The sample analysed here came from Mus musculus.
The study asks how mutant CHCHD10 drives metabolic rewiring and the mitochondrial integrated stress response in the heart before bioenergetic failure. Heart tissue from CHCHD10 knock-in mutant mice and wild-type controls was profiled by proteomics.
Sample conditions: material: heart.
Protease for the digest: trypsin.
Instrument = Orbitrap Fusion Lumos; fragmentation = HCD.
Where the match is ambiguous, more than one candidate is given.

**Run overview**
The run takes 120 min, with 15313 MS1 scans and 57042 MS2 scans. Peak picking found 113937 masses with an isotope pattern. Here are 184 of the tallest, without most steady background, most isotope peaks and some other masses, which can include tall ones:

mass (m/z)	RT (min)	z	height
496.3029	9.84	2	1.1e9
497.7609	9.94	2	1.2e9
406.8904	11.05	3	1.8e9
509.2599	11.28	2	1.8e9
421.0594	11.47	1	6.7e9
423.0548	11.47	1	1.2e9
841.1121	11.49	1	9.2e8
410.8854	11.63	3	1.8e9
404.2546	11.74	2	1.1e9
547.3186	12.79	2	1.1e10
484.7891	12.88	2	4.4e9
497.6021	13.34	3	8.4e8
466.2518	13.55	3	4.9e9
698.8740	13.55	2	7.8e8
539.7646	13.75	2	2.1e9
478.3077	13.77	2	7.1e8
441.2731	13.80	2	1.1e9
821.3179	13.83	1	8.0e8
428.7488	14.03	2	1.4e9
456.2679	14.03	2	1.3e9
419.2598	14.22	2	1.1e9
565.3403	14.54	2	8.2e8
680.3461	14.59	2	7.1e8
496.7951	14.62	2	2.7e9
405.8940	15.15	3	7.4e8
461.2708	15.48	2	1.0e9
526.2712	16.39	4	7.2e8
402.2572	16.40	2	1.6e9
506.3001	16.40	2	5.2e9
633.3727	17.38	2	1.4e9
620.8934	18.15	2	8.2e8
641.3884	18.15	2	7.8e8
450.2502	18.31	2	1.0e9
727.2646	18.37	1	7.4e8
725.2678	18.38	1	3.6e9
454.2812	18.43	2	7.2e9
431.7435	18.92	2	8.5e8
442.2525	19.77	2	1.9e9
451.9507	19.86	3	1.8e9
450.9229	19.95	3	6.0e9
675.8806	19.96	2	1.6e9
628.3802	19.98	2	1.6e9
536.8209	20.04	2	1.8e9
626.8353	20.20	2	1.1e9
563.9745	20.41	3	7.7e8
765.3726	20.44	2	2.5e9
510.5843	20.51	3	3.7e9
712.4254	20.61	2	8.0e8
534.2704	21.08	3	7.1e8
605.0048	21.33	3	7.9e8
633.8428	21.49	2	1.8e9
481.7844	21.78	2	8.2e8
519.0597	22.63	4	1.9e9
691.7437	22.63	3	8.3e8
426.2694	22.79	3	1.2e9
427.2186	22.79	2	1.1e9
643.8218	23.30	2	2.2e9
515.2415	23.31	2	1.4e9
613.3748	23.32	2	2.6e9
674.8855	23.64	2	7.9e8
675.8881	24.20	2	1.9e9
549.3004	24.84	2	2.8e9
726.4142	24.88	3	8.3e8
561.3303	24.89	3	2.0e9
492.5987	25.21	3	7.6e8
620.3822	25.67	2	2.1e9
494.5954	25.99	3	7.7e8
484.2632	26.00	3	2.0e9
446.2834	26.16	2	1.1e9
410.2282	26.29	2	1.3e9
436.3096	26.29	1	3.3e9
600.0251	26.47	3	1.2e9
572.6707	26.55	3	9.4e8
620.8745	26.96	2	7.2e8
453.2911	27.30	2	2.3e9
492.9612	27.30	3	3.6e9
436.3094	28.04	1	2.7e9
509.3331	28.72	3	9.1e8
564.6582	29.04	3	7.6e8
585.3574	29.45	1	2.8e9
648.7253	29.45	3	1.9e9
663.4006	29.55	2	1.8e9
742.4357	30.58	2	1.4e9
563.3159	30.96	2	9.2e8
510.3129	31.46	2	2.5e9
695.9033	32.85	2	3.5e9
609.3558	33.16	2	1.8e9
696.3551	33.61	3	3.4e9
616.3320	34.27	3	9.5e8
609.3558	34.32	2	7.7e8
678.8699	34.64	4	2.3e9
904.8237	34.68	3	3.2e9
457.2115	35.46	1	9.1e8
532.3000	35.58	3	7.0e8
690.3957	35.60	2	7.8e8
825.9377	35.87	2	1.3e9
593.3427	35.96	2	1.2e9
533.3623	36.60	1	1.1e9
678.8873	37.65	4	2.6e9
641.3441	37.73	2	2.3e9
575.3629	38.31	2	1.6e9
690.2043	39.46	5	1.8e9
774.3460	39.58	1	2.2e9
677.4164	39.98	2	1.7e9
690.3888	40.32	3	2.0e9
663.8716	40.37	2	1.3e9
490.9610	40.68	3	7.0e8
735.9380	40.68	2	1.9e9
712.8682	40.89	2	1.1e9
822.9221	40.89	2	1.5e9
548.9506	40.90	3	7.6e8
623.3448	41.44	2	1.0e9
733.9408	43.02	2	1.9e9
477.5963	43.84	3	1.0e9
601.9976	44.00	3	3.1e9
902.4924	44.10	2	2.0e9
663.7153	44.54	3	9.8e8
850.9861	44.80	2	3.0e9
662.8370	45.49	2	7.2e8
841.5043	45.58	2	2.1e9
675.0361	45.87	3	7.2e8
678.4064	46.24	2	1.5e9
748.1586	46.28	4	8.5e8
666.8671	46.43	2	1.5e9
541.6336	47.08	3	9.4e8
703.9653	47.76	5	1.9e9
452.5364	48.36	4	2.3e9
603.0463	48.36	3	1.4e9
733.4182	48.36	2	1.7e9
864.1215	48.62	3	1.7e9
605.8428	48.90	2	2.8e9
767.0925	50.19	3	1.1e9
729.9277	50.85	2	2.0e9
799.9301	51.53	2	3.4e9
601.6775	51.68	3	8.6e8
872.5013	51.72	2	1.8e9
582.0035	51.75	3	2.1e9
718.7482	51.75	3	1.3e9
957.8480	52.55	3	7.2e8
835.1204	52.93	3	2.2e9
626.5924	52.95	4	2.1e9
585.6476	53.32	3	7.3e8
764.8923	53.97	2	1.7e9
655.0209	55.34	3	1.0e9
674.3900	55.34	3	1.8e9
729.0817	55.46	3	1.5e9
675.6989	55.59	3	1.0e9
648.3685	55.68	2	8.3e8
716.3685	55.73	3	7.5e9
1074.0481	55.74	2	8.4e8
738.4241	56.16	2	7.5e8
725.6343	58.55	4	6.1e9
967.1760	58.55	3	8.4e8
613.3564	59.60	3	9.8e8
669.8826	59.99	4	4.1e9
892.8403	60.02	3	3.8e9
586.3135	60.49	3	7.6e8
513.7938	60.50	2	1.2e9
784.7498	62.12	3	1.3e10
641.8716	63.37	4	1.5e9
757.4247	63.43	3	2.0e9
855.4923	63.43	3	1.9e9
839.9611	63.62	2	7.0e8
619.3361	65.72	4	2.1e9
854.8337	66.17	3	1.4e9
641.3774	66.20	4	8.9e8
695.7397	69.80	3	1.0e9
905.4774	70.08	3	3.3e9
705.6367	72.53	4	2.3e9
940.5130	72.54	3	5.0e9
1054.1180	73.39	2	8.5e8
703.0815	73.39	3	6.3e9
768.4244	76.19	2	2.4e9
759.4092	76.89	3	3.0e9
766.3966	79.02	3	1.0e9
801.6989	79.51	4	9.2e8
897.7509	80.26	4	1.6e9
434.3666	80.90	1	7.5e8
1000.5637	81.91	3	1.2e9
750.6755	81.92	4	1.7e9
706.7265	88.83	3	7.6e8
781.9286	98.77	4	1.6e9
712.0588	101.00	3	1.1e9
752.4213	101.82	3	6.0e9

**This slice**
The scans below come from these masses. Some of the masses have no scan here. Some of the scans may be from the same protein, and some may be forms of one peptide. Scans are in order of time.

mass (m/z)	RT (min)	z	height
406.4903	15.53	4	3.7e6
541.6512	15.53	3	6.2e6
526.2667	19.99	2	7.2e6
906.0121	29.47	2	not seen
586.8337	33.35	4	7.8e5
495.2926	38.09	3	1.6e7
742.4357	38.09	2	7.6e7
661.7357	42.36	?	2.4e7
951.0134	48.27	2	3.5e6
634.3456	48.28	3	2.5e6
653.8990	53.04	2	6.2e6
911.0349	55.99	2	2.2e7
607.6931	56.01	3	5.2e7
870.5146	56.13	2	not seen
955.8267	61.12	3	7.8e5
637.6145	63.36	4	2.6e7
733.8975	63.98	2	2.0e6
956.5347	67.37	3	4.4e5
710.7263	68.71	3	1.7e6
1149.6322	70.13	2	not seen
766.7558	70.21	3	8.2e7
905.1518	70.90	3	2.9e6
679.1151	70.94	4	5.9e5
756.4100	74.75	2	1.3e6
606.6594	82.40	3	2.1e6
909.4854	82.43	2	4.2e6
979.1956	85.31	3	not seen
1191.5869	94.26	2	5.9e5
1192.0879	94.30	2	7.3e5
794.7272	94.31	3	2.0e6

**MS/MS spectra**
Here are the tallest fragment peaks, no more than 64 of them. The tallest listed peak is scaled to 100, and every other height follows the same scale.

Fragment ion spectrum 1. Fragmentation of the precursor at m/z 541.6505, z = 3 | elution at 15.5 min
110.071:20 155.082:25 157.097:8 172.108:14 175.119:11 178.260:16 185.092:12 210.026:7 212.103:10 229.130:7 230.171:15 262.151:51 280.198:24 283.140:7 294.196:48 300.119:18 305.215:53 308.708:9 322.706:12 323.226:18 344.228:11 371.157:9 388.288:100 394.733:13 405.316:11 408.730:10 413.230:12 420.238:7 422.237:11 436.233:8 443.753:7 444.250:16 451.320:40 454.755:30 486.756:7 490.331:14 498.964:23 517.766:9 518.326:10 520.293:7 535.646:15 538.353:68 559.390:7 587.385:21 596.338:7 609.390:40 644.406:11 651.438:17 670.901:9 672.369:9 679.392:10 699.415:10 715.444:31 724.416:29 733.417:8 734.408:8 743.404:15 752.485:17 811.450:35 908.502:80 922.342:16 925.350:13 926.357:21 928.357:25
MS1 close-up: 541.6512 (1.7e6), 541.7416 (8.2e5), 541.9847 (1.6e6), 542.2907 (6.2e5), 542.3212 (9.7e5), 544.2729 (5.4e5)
Best match: AGPGK(+304.21)PSDASK(+304.21)
Confidence: 99%
Next best: none close
Protein: Titin (Ttn, A2ASS6)
Peaks accounted for:
212.103  int(GPG)
283.140  b4
300.119  int(PSD)
305.215  tag ion
371.157  int(PSDA)
451.320  y1
454.755  y6 2+
498.964  y9 3+
535.646  precursor-H2O 3+
538.353  y2
587.385  int(PGK(+304.21))
609.390  y3
644.406  int(GPGK(+304.21))
670.901  y7 2+
699.415  y8 2+
715.444  b5
724.416  y4
811.450  y5
908.502  y6

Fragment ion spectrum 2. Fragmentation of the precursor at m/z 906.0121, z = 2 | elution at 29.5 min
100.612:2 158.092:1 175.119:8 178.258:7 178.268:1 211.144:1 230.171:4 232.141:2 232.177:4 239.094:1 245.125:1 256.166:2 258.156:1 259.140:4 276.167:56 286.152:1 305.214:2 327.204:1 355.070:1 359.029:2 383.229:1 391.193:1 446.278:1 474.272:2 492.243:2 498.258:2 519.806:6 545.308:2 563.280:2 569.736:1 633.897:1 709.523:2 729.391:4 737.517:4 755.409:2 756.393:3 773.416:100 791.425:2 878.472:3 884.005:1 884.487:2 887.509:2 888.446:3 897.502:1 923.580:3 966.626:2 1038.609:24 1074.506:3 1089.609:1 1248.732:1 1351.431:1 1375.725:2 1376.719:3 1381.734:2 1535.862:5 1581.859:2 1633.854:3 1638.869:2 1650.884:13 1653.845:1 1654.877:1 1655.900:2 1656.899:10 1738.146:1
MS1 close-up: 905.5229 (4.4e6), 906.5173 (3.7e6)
Best match: (+304.21)-K(+304.21)GEDPLATDTR
Confidence: 99%
Next best: none close
Protein: Titin (Ttn, A2ASS6)
Peaks accounted for:
158.092  y1-NH3
175.119  y1
211.144  int(PL)
258.156  y2-H2O
259.140  y2-NH3
276.167  y2
305.214  tag ion
383.229  int(PLAT)
391.193  y3
492.243  y4
498.258  int(PLATD)
563.280  y5
709.523  a1
737.517  b1
755.409  y7-H2O
756.393  y7-NH3
773.416  y7
888.446  y8
897.502  precursor-NH3 2+
923.580  b3
1038.609  b4
1074.506  y10
1535.862  b9

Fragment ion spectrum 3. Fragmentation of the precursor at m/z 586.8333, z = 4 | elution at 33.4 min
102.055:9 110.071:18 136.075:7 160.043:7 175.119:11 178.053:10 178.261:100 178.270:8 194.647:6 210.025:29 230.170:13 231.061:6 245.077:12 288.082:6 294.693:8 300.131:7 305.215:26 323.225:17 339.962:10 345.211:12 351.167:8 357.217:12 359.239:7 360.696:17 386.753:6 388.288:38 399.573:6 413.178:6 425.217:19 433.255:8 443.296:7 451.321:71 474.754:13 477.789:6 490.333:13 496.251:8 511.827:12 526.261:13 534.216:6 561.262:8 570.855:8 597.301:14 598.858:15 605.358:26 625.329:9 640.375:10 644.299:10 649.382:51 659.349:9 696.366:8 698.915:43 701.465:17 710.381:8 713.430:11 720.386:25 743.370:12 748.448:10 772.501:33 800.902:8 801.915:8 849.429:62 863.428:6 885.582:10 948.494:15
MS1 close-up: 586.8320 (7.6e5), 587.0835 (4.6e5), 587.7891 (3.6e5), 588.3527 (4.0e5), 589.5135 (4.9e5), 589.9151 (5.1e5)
Best match: K(+304.21)GDDEVVTSSHLAIHK(+304.21)
Confidence: 99%
Next best: none close
Protein: Titin (Ttn, A2ASS6)
Peaks accounted for:
102.055  Imm-E
110.071  Imm-H
231.061  int(DD)
245.077  int(DE)
288.082  int(GDD)
294.693  y2 2+
305.215  tag ion
360.696  b4 2+
386.753  y4 2+
399.573  y8 3+
413.178  int(TSSH)
425.217  b5 2+
433.255  y9 3+
443.296  y5 2+
451.321  y1
474.754  b6 2+
490.333  b2
511.827  y6 2+
598.858  y8 2+
605.358  b3
640.375  y9-H2O 2+
649.382  y9 2+
698.915  y10 2+
701.465  y3
720.386  b4
748.448  y11 2+
772.501  y4
849.429  b5
885.582  y5
948.494  b6

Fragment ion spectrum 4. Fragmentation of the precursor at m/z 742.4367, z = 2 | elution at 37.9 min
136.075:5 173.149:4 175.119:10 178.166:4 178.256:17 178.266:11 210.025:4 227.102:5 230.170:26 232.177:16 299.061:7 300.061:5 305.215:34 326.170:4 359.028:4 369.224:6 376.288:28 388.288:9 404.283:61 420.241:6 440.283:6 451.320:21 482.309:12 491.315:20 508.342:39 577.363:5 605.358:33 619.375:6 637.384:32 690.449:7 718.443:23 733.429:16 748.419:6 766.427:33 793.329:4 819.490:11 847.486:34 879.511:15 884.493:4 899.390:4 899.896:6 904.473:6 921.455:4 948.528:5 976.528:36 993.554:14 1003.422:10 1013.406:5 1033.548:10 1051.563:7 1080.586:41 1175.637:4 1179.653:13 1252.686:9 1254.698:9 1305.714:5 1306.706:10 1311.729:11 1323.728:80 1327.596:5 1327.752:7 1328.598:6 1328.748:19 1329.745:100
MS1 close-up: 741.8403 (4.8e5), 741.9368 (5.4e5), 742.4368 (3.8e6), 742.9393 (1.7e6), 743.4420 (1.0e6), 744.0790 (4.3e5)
Best match: (+304.21)-VSNLEEGK(+304.21)
Confidence: 99%
Next best: none close
Protein: Titin (Ttn, A2ASS6)
Peaks accounted for:
305.215  tag ion
376.288  a1
404.283  b1
451.320  y1
491.315  b2
508.342  y2
577.363  a3
605.358  b3
619.375  y3-H2O
637.384  y3
690.449  a4
718.443  b4
733.429  precursor-H2O 2+
748.419  y4-H2O
766.427  y4
819.490  a5
847.486  b5
879.511  y5
948.528  a6
976.528  b6
993.554  y6
1033.548  b7
1080.586  y7

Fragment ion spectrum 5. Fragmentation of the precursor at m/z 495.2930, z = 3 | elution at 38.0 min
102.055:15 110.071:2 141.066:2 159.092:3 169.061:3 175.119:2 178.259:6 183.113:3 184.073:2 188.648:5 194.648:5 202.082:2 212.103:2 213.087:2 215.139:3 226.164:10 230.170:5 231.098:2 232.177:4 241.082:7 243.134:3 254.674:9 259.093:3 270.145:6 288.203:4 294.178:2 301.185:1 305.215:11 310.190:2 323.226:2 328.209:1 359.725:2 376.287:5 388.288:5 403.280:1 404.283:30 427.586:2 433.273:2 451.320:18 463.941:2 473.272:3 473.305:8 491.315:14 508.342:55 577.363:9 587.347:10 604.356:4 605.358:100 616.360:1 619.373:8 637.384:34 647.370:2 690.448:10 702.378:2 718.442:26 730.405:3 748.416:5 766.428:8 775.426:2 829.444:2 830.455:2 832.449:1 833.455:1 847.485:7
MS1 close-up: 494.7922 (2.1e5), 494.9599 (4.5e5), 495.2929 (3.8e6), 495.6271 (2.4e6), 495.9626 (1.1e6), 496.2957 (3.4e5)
Same neutral mass as scan 4, at another charge and at about the same time. Shared peaks include that scan's b2, b3, b4, b5, y1, y2, y3 and y4.
Best match: (+304.21)-VSNLEEGK(+304.21)
Confidence: 99%
Next best: none close
Protein: Titin (Ttn, A2ASS6)
Peaks accounted for:
102.055  Imm-E
184.073  int(SN-H2O)
202.082  int(SN)
215.139  int(LE-CO)
226.164  y1 2+
231.098  int(EE-CO)
241.082  int(EE-H2O)
243.134  int(LE)
254.674  y2 2+
259.093  int(EE)
305.215  tag ion
310.190  y3-H2O 2+
376.287  a1
404.283  b1
451.320  y1
473.305  b2-H2O
491.315  b2
508.342  y2
577.363  a3
587.347  b3-H2O
605.358  b3
619.373  y3-H2O
637.384  y3
690.448  a4
718.442  b4
748.416  y4-H2O
766.428  y4
830.455  b5-NH3
847.485  b5

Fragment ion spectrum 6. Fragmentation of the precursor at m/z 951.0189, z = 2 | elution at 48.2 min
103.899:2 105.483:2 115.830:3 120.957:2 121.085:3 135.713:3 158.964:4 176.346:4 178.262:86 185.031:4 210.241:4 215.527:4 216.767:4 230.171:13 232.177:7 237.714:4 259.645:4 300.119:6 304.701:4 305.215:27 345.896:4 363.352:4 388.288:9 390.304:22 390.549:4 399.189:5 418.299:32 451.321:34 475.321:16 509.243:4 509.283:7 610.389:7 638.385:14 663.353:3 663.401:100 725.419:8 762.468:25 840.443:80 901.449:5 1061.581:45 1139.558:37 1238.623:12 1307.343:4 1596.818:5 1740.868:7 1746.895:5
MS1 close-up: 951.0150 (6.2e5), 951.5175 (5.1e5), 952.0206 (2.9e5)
Best match: (+304.21)-IGYSDPSDVPDK(+304.21)
Confidence: 90%
Next best: none close
Protein: Titin (Ttn, A2ASS6)
Peaks accounted for:
300.119  int(SDP)
305.215  tag ion
390.304  a1
399.189  int(PSDV)
418.299  b1
451.321  y1
475.321  b2
610.389  a3
638.385  b3
663.401  y3
725.419  b4
762.468  y4
840.443  b5
1061.581  y7
1139.558  b8
1238.623  b9

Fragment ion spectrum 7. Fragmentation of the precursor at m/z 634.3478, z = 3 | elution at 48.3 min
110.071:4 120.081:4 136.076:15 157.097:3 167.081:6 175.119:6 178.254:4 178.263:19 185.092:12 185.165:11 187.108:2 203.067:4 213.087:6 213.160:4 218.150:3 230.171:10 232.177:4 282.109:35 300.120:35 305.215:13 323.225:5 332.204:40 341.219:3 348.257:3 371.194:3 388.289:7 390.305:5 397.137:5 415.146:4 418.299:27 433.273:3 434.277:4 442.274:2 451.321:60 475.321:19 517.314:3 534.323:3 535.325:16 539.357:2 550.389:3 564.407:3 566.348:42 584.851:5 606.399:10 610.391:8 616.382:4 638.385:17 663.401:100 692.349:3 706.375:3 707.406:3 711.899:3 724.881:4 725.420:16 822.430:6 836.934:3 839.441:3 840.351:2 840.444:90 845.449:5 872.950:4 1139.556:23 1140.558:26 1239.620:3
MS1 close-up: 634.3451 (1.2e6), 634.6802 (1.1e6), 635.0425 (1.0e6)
The same neutral mass as scan 6, at another charge and at about the same time. Shared peaks include that scan's b1, b2, b3, b4, b5, b8, y1 and y3.
Best match: (+304.21)-IGYSDPSDVPDK(+304.21)
Confidence: 90%
Next best: none close
Protein: Titin (Ttn, A2ASS6)
Peaks accounted for:
136.076  Imm-Y
157.097  int(PS-CO)
167.081  int(PS-H2O)
185.092  int(PS)
203.067  int(SD)
213.087  int(DP)
282.109  int(SDP-H2O)
300.120  int(SDP)
305.215  tag ion
332.204  y3 2+
390.305  a1
415.146  int(DPSD)
418.299  b1
451.321  y1
475.321  b2
566.348  y2
610.391  a3
638.385  b3
663.401  y3
707.406  b4-H2O
725.420  b4
822.430  b5-H2O
840.444  b5
1139.556  b8
1140.558  b8 M+1

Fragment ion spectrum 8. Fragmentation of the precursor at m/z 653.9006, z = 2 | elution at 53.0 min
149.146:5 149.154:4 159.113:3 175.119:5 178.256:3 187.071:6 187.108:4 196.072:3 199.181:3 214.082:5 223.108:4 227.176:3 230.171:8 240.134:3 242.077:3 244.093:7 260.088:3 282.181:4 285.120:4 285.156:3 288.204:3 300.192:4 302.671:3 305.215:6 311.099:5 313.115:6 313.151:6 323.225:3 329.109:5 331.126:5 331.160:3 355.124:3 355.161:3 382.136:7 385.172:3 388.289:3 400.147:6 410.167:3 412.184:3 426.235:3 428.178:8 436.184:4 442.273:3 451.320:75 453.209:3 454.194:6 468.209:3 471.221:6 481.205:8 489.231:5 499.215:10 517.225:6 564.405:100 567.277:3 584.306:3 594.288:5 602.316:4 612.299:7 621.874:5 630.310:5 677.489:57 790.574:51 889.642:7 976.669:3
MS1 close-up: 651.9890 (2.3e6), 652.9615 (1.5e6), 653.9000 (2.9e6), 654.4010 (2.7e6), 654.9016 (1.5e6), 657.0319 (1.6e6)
Best match: ADGSSVLIIK(+304.21)
Confidence: 99%
Next best: none close
Protein: Titin (Ttn, A2ASS6)
Peaks accounted for:
159.113  int(SV-CO)
187.071  b2
187.108  int(SV)
199.181  int(LI-CO)
227.176  int(LI)
242.077  int(DGS-H2O)
244.093  b3
260.088  int(DGS)
282.181  int(SVL-H2O)
300.192  int(SVL)
305.215  tag ion
313.115  b4-H2O
331.126  b4
331.160  int(GSSV)
400.147  b5-H2O
451.320  y1
489.231  a6
499.215  b6-H2O
517.225  b6
564.405  y2
602.316  a7
612.299  b7-H2O
630.310  b7
677.489  y3
790.574  y4
889.642  y5
976.669  y6

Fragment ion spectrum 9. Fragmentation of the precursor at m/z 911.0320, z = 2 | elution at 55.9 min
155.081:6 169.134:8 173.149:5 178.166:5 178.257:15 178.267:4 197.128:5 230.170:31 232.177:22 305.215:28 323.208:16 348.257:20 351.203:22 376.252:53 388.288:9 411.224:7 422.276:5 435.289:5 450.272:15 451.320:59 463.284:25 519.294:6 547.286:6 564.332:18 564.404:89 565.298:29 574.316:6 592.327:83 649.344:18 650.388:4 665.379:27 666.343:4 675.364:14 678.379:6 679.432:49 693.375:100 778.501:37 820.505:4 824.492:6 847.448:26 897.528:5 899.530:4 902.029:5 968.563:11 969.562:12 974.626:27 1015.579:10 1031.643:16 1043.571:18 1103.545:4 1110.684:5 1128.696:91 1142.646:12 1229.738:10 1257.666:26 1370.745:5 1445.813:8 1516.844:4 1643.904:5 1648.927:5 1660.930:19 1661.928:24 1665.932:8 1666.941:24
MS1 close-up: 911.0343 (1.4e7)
Best match: (+304.21)-ASETPGPVVDLK(+304.21)
Confidence: 99%
Next best: none close
Protein: Titin (Ttn, A2ASS6)
Peaks accounted for:
155.081  int(PG)
169.134  int(PV-CO)
197.128  int(PV)
305.215  tag ion
348.257  a1
351.203  int(PGPV)
376.252  b1
411.224  int(PVVD)
435.289  a2
450.272  int(PGPVV)
451.320  y1
463.284  b2
564.332  a3
564.404  y2
565.298  int(PGPVVD)
574.316  b3-H2O
592.327  b3
665.379  a4
675.364  b4-H2O
679.432  y3
693.375  b4
778.501  y4
847.448  b6
902.029  precursor-H2O 2+
974.626  y6
1015.579  a8
1031.643  y7
1043.571  b8
1110.684  y8-H2O
1128.696  y8
1142.646  b9
1229.738  y9
1257.666  b10
1370.745  b11
1445.813  y11

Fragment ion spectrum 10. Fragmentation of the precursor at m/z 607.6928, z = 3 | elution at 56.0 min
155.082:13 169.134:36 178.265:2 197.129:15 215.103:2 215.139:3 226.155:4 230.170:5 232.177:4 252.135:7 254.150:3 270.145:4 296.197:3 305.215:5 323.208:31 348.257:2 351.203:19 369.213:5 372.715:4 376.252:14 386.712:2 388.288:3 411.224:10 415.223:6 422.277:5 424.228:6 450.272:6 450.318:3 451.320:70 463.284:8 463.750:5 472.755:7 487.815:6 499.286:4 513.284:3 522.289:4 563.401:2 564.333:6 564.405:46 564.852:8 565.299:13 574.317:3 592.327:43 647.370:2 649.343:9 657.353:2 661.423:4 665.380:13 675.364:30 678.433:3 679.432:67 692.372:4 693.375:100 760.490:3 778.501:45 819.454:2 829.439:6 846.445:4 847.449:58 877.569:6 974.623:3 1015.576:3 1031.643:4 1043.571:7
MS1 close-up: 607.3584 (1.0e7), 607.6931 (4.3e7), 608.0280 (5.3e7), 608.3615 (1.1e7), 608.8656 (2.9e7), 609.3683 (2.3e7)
Same neutral mass as scan 9, in a different charge state and at about the same time. Recurring here: that scan's b6, b8, y1, y2, y3, y4, y6 and y7.
Best match: (+304.21)-ASETPGPVVDLK(+304.21)
Confidence: 99%
Next best: none close
Protein: Titin (Ttn, A2ASS6)
Peaks accounted for:
155.082  int(PG)
169.134  int(PV-CO)
197.129  int(PV)
215.103  int(VD)
252.135  int(PGP)
254.150  int(GPV)
296.197  int(PVV)
305.215  tag ion
348.257  a1
351.203  int(PGPV)
376.252  b1
411.224  int(PVVD)
450.272  int(PGPVV)
451.320  y1
463.284  b2
487.815  y6 2+
564.333  a3
564.405  y2
564.852  y8 2+
565.299  int(PGPVVD)
574.317  b3-H2O
592.327  b3
661.423  y3-H2O
665.380  a4
675.364  b4-H2O
679.432  y3
693.375  b4
760.490  y4-H2O
778.501  y4
819.454  a6
829.439  b6-H2O
847.449  b6
877.569  y5
974.623  y6
1015.576  a8
1031.643  y7
1043.571  b8

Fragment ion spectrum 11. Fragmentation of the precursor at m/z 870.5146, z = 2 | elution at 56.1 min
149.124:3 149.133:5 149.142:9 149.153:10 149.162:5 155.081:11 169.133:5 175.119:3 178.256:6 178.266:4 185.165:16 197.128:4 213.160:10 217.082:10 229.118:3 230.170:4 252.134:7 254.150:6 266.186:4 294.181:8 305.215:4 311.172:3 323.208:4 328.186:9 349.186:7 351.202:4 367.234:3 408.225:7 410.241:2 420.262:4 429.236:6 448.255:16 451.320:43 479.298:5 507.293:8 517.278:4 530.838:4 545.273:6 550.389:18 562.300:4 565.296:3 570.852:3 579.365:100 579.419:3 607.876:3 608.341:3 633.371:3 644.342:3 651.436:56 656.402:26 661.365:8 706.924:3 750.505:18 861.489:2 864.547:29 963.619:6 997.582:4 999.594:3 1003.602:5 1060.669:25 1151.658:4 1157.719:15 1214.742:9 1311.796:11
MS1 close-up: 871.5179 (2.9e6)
Best match: VLDTPGPPVNVTVK(+304.21)
Confidence: 99%
Next best: none close
Protein: Titin (Ttn, A2ASS6)
Peaks accounted for:
155.081  int(PG)
169.133  int(PV-CO)
185.165  a2
197.128  int(PV)
213.160  b2
217.082  int(DT)
229.118  int(LD)
252.134  int(PGP)
294.181  int(PPV)
305.215  tag ion
311.172  int(PVN)
328.186  b3
349.186  int(PGPP)
351.202  int(GPPV)
408.225  int(PPVN)
410.241  int(PVNV)
429.236  b4
448.255  int(PGPPV)
451.320  y1
507.293  int(PPVNV)
530.838  y7 2+
550.389  y2
562.300  int(PGPPVN)
565.296  b6-H2O
570.852  y8-NH3 2+
579.365  y8 2+
607.876  y9 2+
608.341  int(PPVNVT)
651.436  y3
656.402  y10 2+
706.924  y11 2+
750.505  y4
864.547  y5
963.619  y6
1060.669  y7
1157.719  y8
1214.742  y9
1311.796  y10

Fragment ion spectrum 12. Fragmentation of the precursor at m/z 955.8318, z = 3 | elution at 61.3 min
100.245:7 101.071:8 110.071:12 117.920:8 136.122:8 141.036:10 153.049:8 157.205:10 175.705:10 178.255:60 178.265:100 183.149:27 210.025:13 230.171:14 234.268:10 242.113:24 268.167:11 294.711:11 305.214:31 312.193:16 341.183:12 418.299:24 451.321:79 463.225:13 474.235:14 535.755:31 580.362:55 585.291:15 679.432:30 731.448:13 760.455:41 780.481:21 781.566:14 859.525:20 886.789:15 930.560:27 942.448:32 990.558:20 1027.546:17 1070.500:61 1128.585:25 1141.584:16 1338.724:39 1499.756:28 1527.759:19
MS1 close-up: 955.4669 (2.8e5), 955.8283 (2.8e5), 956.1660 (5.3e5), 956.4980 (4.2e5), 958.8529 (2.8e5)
Best match: ETSRPNWAQVSATVPITSC(+57.02)TVEK(+304.21)
Confidence: 99%
Next best: none close
Protein: Titin (Ttn, A2ASS6)
Peaks accounted for:
101.071  Imm-Q
305.214  tag ion
312.193  int(PIT)
451.321  y1
474.235  b4
535.755  b9 2+
580.362  y2
585.291  b10 2+
679.432  y3
780.481  y4
942.448  b8
1027.546  y6
1070.500  b9
1128.585  y7
1338.724  y9
1499.756  a14
1527.759  b14

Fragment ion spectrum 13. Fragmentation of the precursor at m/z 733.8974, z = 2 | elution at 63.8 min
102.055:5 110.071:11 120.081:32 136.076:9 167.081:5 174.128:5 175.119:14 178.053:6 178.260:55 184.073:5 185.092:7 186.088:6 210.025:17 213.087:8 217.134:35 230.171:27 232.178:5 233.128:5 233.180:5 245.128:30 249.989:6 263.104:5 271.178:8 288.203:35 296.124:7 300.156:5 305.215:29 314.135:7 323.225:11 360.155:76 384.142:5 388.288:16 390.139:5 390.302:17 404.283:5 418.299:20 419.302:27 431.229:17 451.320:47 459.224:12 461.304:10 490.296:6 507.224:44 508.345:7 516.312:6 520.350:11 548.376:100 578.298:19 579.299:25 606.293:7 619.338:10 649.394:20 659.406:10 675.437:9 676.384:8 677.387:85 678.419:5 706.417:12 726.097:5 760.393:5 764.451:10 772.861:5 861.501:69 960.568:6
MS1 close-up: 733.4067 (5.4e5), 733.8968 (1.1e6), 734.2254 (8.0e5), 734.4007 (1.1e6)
Best match: FPFDVPSEPK(+304.21)
Confidence: 98%
Next best: none close
Protein: Titin (Ttn, A2ASS6)
Peaks accounted for:
102.055  Imm-E
120.081  Imm-F
217.134  a2
245.128  b2
296.124  int(PSE-H2O)
305.215  tag ion
314.135  int(PSE)
360.155  int(PFD)
451.320  y1
459.224  int(PFDV)
507.224  b4
548.376  y2
578.298  a5
606.293  b5
659.406  y3-H2O
764.451  y4
861.501  y5
960.568  y6

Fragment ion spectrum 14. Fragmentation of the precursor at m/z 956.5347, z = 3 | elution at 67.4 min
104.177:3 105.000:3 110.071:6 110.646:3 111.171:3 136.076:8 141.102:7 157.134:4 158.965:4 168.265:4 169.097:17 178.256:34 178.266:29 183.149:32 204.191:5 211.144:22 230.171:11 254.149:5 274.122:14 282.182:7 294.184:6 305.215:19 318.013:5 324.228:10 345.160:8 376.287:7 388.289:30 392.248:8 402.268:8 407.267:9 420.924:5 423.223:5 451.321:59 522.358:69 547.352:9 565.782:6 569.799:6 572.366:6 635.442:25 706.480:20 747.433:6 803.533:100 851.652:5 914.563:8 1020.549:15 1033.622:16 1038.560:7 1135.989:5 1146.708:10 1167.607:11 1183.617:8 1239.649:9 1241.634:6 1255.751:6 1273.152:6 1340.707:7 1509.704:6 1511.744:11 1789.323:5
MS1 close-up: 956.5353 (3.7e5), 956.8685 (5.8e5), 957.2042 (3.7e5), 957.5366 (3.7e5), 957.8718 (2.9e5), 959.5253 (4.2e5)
Best match: IC(+57.02)AENK(+304.21)YGVGDPILTEPAIAK(+304.21)
Confidence: 99%
Next best: none close
Protein: Titin (Ttn, A2ASS6)
Peaks accounted for:
136.076  Imm-Y
141.102  int(PA-CO)
169.097  int(PA)
183.149  int(PI-CO)
211.144  int(PI)
274.122  b2
282.182  int(PAI)
305.215  tag ion
324.228  int(PIL)
345.160  b3
402.268  y5 2+
451.321  y1
522.358  y2
547.352  int(NK(+304.21))
635.442  y3
706.480  y4
747.433  int(AENK(+304.21))
803.533  y5
914.563  y6-H2O
1020.549  b6
1033.622  y7
1146.708  y8
1183.617  b7
1511.744  b11

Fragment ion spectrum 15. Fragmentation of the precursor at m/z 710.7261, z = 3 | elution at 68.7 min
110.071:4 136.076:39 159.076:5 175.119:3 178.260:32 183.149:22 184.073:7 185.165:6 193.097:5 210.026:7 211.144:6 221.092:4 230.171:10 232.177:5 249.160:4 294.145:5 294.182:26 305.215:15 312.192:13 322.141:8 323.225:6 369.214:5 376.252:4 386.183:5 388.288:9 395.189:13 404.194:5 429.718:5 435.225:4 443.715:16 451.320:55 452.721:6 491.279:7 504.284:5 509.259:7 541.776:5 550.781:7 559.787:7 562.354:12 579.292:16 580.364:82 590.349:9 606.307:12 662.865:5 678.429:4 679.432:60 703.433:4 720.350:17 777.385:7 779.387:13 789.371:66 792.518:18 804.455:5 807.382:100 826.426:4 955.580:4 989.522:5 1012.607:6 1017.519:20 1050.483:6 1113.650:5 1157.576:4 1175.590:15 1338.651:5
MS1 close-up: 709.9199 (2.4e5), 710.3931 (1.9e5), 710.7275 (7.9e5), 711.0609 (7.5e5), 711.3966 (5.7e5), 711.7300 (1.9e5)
Best match: (+304.21)-ADDGGSPITGYLVEK(+304.21)
Confidence: 99%
Next best: none close
Protein: Titin (Ttn, A2ASS6)
Peaks accounted for:
136.076  Imm-Y
159.076  int(TG)
183.149  int(PI-CO)
193.097  int(GY-CO)
211.144  int(PI)
221.092  int(GY)
294.182  int(PIT-H2O)
305.215  tag ion
312.192  int(PIT)
322.141  int(TGY)
369.214  int(PITG)
376.252  b1
435.225  int(ITGY)
451.320  y1
491.279  b2
562.354  y2-H2O
580.364  y2
606.307  b3
679.432  y3
720.350  b5
779.387  a6
789.371  b6-H2O
792.518  y4
807.382  b6
955.580  y5
989.522  a8
1012.607  y6
1017.519  b8
1113.650  y7
1157.576  b10-H2O
1175.590  b10
1338.651  b11

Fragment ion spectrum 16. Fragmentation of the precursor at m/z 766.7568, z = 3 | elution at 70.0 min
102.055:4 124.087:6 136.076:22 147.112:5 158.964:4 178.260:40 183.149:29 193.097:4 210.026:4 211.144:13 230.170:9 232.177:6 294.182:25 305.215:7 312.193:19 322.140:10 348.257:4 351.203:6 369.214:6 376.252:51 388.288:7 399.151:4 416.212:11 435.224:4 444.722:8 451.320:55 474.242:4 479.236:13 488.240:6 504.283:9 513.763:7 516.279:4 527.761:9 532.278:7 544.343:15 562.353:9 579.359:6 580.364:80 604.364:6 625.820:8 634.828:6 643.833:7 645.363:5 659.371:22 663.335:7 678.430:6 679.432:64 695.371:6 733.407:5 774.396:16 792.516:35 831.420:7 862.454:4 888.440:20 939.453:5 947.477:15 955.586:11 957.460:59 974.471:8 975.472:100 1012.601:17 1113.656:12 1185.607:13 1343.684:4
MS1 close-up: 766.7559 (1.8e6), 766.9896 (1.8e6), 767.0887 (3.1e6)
Against scan 15, the neutral mass is about 168.09 Da heavier. The peaks in common include scan 15's b1, y1, y2, y3, y4, y5, y6 and y7. Moved by the same mass: that scan's b2 to 659.371 (b4 here), b3 to 774.396 (b5 here), b5 to 888.440 (b7 here), b6 to 975.472 (b8 here), b8 to 1185.607 (b10 here).
Best match: (+304.21)-APADDGGSPITGYLVEK(+304.21)
Confidence: 99%
Next best: none close
Protein: Titin (Ttn, A2ASS6)
Peaks accounted for:
102.055  Imm-E
136.076  Imm-Y
183.149  int(PI-CO)
211.144  int(PI)
294.182  int(PIT-H2O)
305.215  tag ion
312.193  int(PIT)
322.140  int(TGY)
348.257  a1
369.214  int(PITG)
376.252  b1
399.151  int(PADD)
435.224  int(ITGY)
451.320  y1
532.278  int(PITGY)
544.343  b3
562.353  y2-H2O
580.364  y2
645.363  int(PITGYL)
659.371  b4
679.432  y3
774.396  b5
792.516  y4
831.420  b6
888.440  b7
947.477  a8
955.586  y5
957.460  b8-H2O
975.472  b8
1012.601  y6
1113.656  y7
1185.607  b10
1343.684  b12

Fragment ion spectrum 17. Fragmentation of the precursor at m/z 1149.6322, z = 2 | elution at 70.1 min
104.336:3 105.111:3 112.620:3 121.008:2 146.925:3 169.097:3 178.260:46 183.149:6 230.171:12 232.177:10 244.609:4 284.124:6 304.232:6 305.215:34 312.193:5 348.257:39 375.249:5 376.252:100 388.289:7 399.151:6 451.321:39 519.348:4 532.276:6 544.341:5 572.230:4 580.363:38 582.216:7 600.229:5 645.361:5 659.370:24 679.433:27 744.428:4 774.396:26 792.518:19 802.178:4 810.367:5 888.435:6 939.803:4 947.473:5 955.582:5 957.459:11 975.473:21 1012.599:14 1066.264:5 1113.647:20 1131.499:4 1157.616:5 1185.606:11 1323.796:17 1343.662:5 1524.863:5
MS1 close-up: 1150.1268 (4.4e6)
The same neutral mass as scan 16, in a different charge state and at about the same time. Recurring here: scan 16's b10, y1, y2, y3, y4, y5, y6 and y7.
Best match: (+304.21)-APADDGGSPITGYLVEK(+304.21)
Confidence: 99%
Next best: none close
Protein: Titin (Ttn, A2ASS6)
Peaks accounted for:
169.097  int(PA)
284.124  int(PAD)
305.215  tag ion
312.193  int(PIT)
348.257  a1
376.252  b1
399.151  int(PADD)
451.321  y1
532.276  int(PITGY)
544.341  b3
580.363  y2
645.361  int(PITGYL)
659.370  b4
679.433  y3
774.396  b5
792.518  y4
888.435  b7
947.473  a8
955.582  y5
957.459  b8-H2O
975.473  b8
1012.599  y6
1113.647  y7
1157.616  a10
1185.606  b10
1323.796  y9
1524.863  y12

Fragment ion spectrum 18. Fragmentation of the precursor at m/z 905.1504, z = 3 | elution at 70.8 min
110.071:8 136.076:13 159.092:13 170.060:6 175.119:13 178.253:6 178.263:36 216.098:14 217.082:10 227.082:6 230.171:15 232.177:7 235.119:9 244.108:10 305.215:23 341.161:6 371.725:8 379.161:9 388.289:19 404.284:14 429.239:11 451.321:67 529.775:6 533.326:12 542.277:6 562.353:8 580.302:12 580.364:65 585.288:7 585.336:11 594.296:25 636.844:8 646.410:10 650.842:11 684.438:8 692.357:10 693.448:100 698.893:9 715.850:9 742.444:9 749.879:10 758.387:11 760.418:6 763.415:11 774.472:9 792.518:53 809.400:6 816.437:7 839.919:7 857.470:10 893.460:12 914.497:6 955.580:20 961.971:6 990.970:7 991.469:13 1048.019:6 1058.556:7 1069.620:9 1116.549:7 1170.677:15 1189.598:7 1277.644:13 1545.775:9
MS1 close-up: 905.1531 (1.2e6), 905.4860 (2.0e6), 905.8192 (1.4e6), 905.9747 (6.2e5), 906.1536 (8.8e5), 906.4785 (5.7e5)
Best match: WGPPK(+304.21)DDGGSEITNYVLEK(+304.21)
Confidence: 99%
Next best: none close
Protein: Titin (Ttn, A2ASS6)
Peaks accounted for:
136.076  Imm-Y
159.092  Imm-W
216.098  int(TN)
217.082  int(SE)
244.108  b2
305.215  tag ion
341.161  b3
379.161  int(TNY)
451.321  y1
542.277  b7-NH3 2+
562.353  y2-H2O
580.364  y2
684.438  int(GPPK(+304.21))
693.448  y3
715.850  b11 2+
742.444  int(PPK(+304.21)D)
760.418  int(PK(+304.21)DD)
792.518  y4
857.470  int(PPK(+304.21)DD)
914.497  int(PPK(+304.21)DDG)
955.580  y5
1069.620  y6
1170.677  y7

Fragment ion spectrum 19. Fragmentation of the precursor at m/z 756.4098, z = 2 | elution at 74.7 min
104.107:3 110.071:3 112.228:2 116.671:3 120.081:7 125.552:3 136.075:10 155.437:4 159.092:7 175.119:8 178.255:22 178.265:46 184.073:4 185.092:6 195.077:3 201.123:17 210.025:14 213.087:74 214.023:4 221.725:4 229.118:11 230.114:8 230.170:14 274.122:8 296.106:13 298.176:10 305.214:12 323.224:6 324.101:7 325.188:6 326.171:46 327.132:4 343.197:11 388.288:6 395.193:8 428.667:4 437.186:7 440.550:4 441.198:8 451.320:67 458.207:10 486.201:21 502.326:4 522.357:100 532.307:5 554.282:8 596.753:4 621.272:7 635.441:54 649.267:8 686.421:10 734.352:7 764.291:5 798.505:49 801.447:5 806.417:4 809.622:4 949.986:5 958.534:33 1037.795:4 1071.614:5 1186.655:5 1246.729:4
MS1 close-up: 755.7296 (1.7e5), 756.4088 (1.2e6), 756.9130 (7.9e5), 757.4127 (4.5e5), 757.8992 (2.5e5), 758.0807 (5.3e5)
Best match: DLPDLC(+57.02)YLAK(+304.21)
Confidence: 99%
Next best: none close
Protein: Titin (Ttn, A2ASS6)
Peaks accounted for:
136.075  Imm-Y
185.092  int(PD-CO)
201.123  a2
213.087  int(PD)
229.118  b2
274.122  int(LC(+57.02))
296.106  int(C(+57.02)Y-CO)
298.176  a3
305.214  tag ion
324.101  int(C(+57.02)Y)
326.171  b3
437.186  int(LC(+57.02)Y)
441.198  b4
451.320  y1
486.201  int(PDLC(+57.02))
522.357  y2
554.282  b5
635.441  y3
649.267  int(PDLC(+57.02)Y)
798.505  y4
958.534  y5
1071.614  y6
1186.655  y7

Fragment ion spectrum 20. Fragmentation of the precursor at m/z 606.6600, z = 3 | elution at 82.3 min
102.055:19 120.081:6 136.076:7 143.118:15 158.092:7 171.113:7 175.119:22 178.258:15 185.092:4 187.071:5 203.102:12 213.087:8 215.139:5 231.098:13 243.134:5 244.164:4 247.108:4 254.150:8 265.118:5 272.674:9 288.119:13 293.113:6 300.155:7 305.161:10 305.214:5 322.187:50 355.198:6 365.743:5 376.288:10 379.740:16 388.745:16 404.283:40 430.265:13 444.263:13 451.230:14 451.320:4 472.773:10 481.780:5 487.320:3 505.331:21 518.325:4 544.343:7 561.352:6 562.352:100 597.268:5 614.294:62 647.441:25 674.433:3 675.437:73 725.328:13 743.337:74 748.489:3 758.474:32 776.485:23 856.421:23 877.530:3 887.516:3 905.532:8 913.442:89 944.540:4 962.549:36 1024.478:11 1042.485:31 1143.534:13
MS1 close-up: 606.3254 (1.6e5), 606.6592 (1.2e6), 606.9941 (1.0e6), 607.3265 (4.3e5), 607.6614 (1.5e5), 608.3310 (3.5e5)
Best match: (+304.21)-VTGLTEGLEYEFR
Confidence: 99%
Next best: none close
Protein: Titin (Ttn, A2ASS6)
Peaks accounted for:
102.055  Imm-E
120.081  Imm-F
136.076  Imm-Y
143.118  int(GL-CO)
158.092  y1-NH3
171.113  int(GL)
175.119  y1
187.071  int(EG)
203.102  int(TE-CO)
213.087  int(TE-H2O)
215.139  int(LT)
231.098  int(TE)
243.134  int(LE)
265.118  int(EY-CO)
288.119  int(TEG)
293.113  int(EY)
300.155  int(EGL)
305.161  y2-NH3
305.214  tag ion
322.187  y2
376.288  a1
404.283  b1
451.230  y3
487.320  b2-H2O
505.331  b2
544.343  b3-H2O
562.352  b3
597.268  y4-NH3
614.294  y4
647.441  a4
675.437  b4
725.328  y5-H2O
743.337  y5
748.489  a5
758.474  b5-H2O
776.485  b5
856.421  y6
877.530  a6
887.516  b6-H2O
905.532  b6
913.442  y7
944.540  b7-H2O
962.549  b7
1024.478  y8-H2O
1042.485  y8
1143.534  y9

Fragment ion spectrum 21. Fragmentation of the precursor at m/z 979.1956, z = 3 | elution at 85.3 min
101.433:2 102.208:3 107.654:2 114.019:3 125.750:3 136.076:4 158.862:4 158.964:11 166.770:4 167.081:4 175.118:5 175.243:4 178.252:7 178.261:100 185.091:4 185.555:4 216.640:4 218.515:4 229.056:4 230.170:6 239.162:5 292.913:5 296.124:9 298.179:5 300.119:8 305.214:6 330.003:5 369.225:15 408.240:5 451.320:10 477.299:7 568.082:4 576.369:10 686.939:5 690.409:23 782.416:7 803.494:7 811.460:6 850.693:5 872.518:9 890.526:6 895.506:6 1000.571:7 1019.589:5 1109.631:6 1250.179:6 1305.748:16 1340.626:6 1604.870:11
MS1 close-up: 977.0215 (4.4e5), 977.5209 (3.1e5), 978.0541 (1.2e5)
Best match: (+304.21)-TAVNISQPSEPSDPVTILAENVPPR
Confidence: 99%
Next best: none close
Protein: Titin (Ttn, A2ASS6)
Peaks accounted for:
175.118  y1
300.119  int(PSD)
305.214  tag ion
369.225  y3
477.299  b2
576.369  b3
690.409  b4
782.416  y7
803.494  b5
872.518  b6-H2O
890.526  b6
895.506  y8
1000.571  b7-H2O
1109.631  y10
1305.748  y12
1604.870  y15

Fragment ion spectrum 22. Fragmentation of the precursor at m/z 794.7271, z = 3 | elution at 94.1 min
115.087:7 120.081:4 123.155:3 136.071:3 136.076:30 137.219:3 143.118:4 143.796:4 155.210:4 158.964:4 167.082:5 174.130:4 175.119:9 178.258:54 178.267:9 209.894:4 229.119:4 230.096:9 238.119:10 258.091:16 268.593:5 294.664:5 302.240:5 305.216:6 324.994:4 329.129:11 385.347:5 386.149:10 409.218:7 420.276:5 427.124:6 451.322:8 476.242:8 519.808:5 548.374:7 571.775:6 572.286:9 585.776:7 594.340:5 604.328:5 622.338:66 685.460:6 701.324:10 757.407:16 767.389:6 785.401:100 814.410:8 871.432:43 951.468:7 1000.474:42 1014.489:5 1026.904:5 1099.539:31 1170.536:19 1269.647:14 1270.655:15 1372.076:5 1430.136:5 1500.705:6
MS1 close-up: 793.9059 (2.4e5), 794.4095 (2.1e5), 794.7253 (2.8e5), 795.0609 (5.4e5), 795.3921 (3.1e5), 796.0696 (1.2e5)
Best match: (+304.21)-STEYPC(+57.02)AGLVEGLEYSFR
Confidence: 99%
Next best: none close
Protein: Titin (Ttn, A2ASS6)
Peaks accounted for:
120.081  Imm-F
136.076  Imm-Y
175.119  y1
229.119  int(VE)
230.096  int(PC(+57.02)-CO)
258.091  int(PC(+57.02))
305.216  tag ion
329.129  int(PC(+57.02)A)
386.149  int(PC(+57.02)AG)
409.218  y3
572.286  y4
594.340  a3
604.328  b3-H2O
622.338  b3
701.324  y5
757.407  a4
767.389  b4-H2O
785.401  b4
814.410  y6
871.432  y7
1000.474  y8
1099.539  y9
1170.536  b8
1269.647  y11
1270.655  y11 M+1
1500.705  y13

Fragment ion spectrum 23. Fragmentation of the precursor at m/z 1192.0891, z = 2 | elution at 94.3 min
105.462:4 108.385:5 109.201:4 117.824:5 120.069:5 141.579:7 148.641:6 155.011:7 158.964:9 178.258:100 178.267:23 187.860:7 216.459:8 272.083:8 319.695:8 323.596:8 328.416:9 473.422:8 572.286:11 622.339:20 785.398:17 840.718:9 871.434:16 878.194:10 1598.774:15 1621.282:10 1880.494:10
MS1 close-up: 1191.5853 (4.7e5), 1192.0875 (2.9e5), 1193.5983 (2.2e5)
Best match: (+304.21)-STEYPC(+57.02)AGLVEGLEYSFR at M+1
Confidence: 60%
Next best: none of these (prob. 40%)
Protein: Titin (Ttn, A2ASS6), if the peptide is right
Peaks accounted for:
572.286  y4
622.339  b3
785.398  b4
871.434  y7

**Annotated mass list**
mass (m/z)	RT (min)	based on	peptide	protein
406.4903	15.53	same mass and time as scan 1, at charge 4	AGPGK(+304.21)PSDASK(+304.21)	Ttn
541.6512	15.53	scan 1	AGPGK(+304.21)PSDASK(+304.21)	Ttn
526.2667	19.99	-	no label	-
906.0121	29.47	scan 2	(+304.21)-K(+304.21)GEDPLATDTR	Ttn
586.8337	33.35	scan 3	K(+304.21)GDDEVVTSSHLAIHK(+304.21)	Ttn
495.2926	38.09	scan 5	(+304.21)-VSNLEEGK(+304.21)	Ttn
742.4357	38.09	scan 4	(+304.21)-VSNLEEGK(+304.21)	Ttn
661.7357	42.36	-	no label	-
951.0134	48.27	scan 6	(+304.21)-IGYSDPSDVPDK(+304.21)	Ttn
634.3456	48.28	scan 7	(+304.21)-IGYSDPSDVPDK(+304.21)	Ttn
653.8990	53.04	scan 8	ADGSSVLIIK(+304.21)	Ttn
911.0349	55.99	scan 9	(+304.21)-ASETPGPVVDLK(+304.21)	Ttn
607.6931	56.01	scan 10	(+304.21)-ASETPGPVVDLK(+304.21)	Ttn
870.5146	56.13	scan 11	VLDTPGPPVNVTVK(+304.21)	Ttn
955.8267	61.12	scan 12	ETSRPNWAQVSATVPITSC(+57.02)TVEK(+304.21)	Ttn
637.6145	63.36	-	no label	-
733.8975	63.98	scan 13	FPFDVPSEPK(+304.21)	Ttn
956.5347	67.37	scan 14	IC(+57.02)AENK(+304.21)YGVGDPILTEPAIAK(+304.21)	Ttn
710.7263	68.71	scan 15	(+304.21)-ADDGGSPITGYLVEK(+304.21)	Ttn
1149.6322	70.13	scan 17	(+304.21)-APADDGGSPITGYLVEK(+304.21)	Ttn
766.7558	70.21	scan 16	(+304.21)-APADDGGSPITGYLVEK(+304.21)	Ttn
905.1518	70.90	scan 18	WGPPK(+304.21)DDGGSEITNYVLEK(+304.21)	Ttn
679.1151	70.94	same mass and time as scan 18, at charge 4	WGPPK(+304.21)DDGGSEITNYVLEK(+304.21)	Ttn
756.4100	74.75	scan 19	DLPDLC(+57.02)YLAK(+304.21)	Ttn
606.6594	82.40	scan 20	(+304.21)-VTGLTEGLEYEFR	Ttn
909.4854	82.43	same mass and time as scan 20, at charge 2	(+304.21)-VTGLTEGLEYEFR	Ttn
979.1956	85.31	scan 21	(+304.21)-TAVNISQPSEPSDPVTILAENVPPR	Ttn
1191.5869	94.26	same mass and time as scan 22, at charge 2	(+304.21)-STEYPC(+57.02)AGLVEGLEYSFR	Ttn
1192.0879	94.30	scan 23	(+304.21)-STEYPC(+57.02)AGLVEGLEYSFR at M+1 (uncertain)	Ttn, if the peptide is right
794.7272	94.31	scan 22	(+304.21)-STEYPC(+57.02)AGLVEGLEYSFR	Ttn

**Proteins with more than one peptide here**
- Scans 1, 2, 3, 4, 5, 6, 7, 8, 9, 10, 11, 12, 13, 14, 15, 16, 17, 18, 19, 20, 21 and 22: 18 peptides of Titin (Ttn, A2ASS6). These scans cover residues 20723-20748, 20876-20885, 20937-20954, 21059-21083, 21218-21240, 21251-21271, 21299-21315, 21357-21367, 21459-21470, 21572-21585, 21636-21643, 21669-21680, 21775-21784, 21807-21817, 21886-21904 and 22026-22038 of its 35213 residues. Scan 23 may belong here too.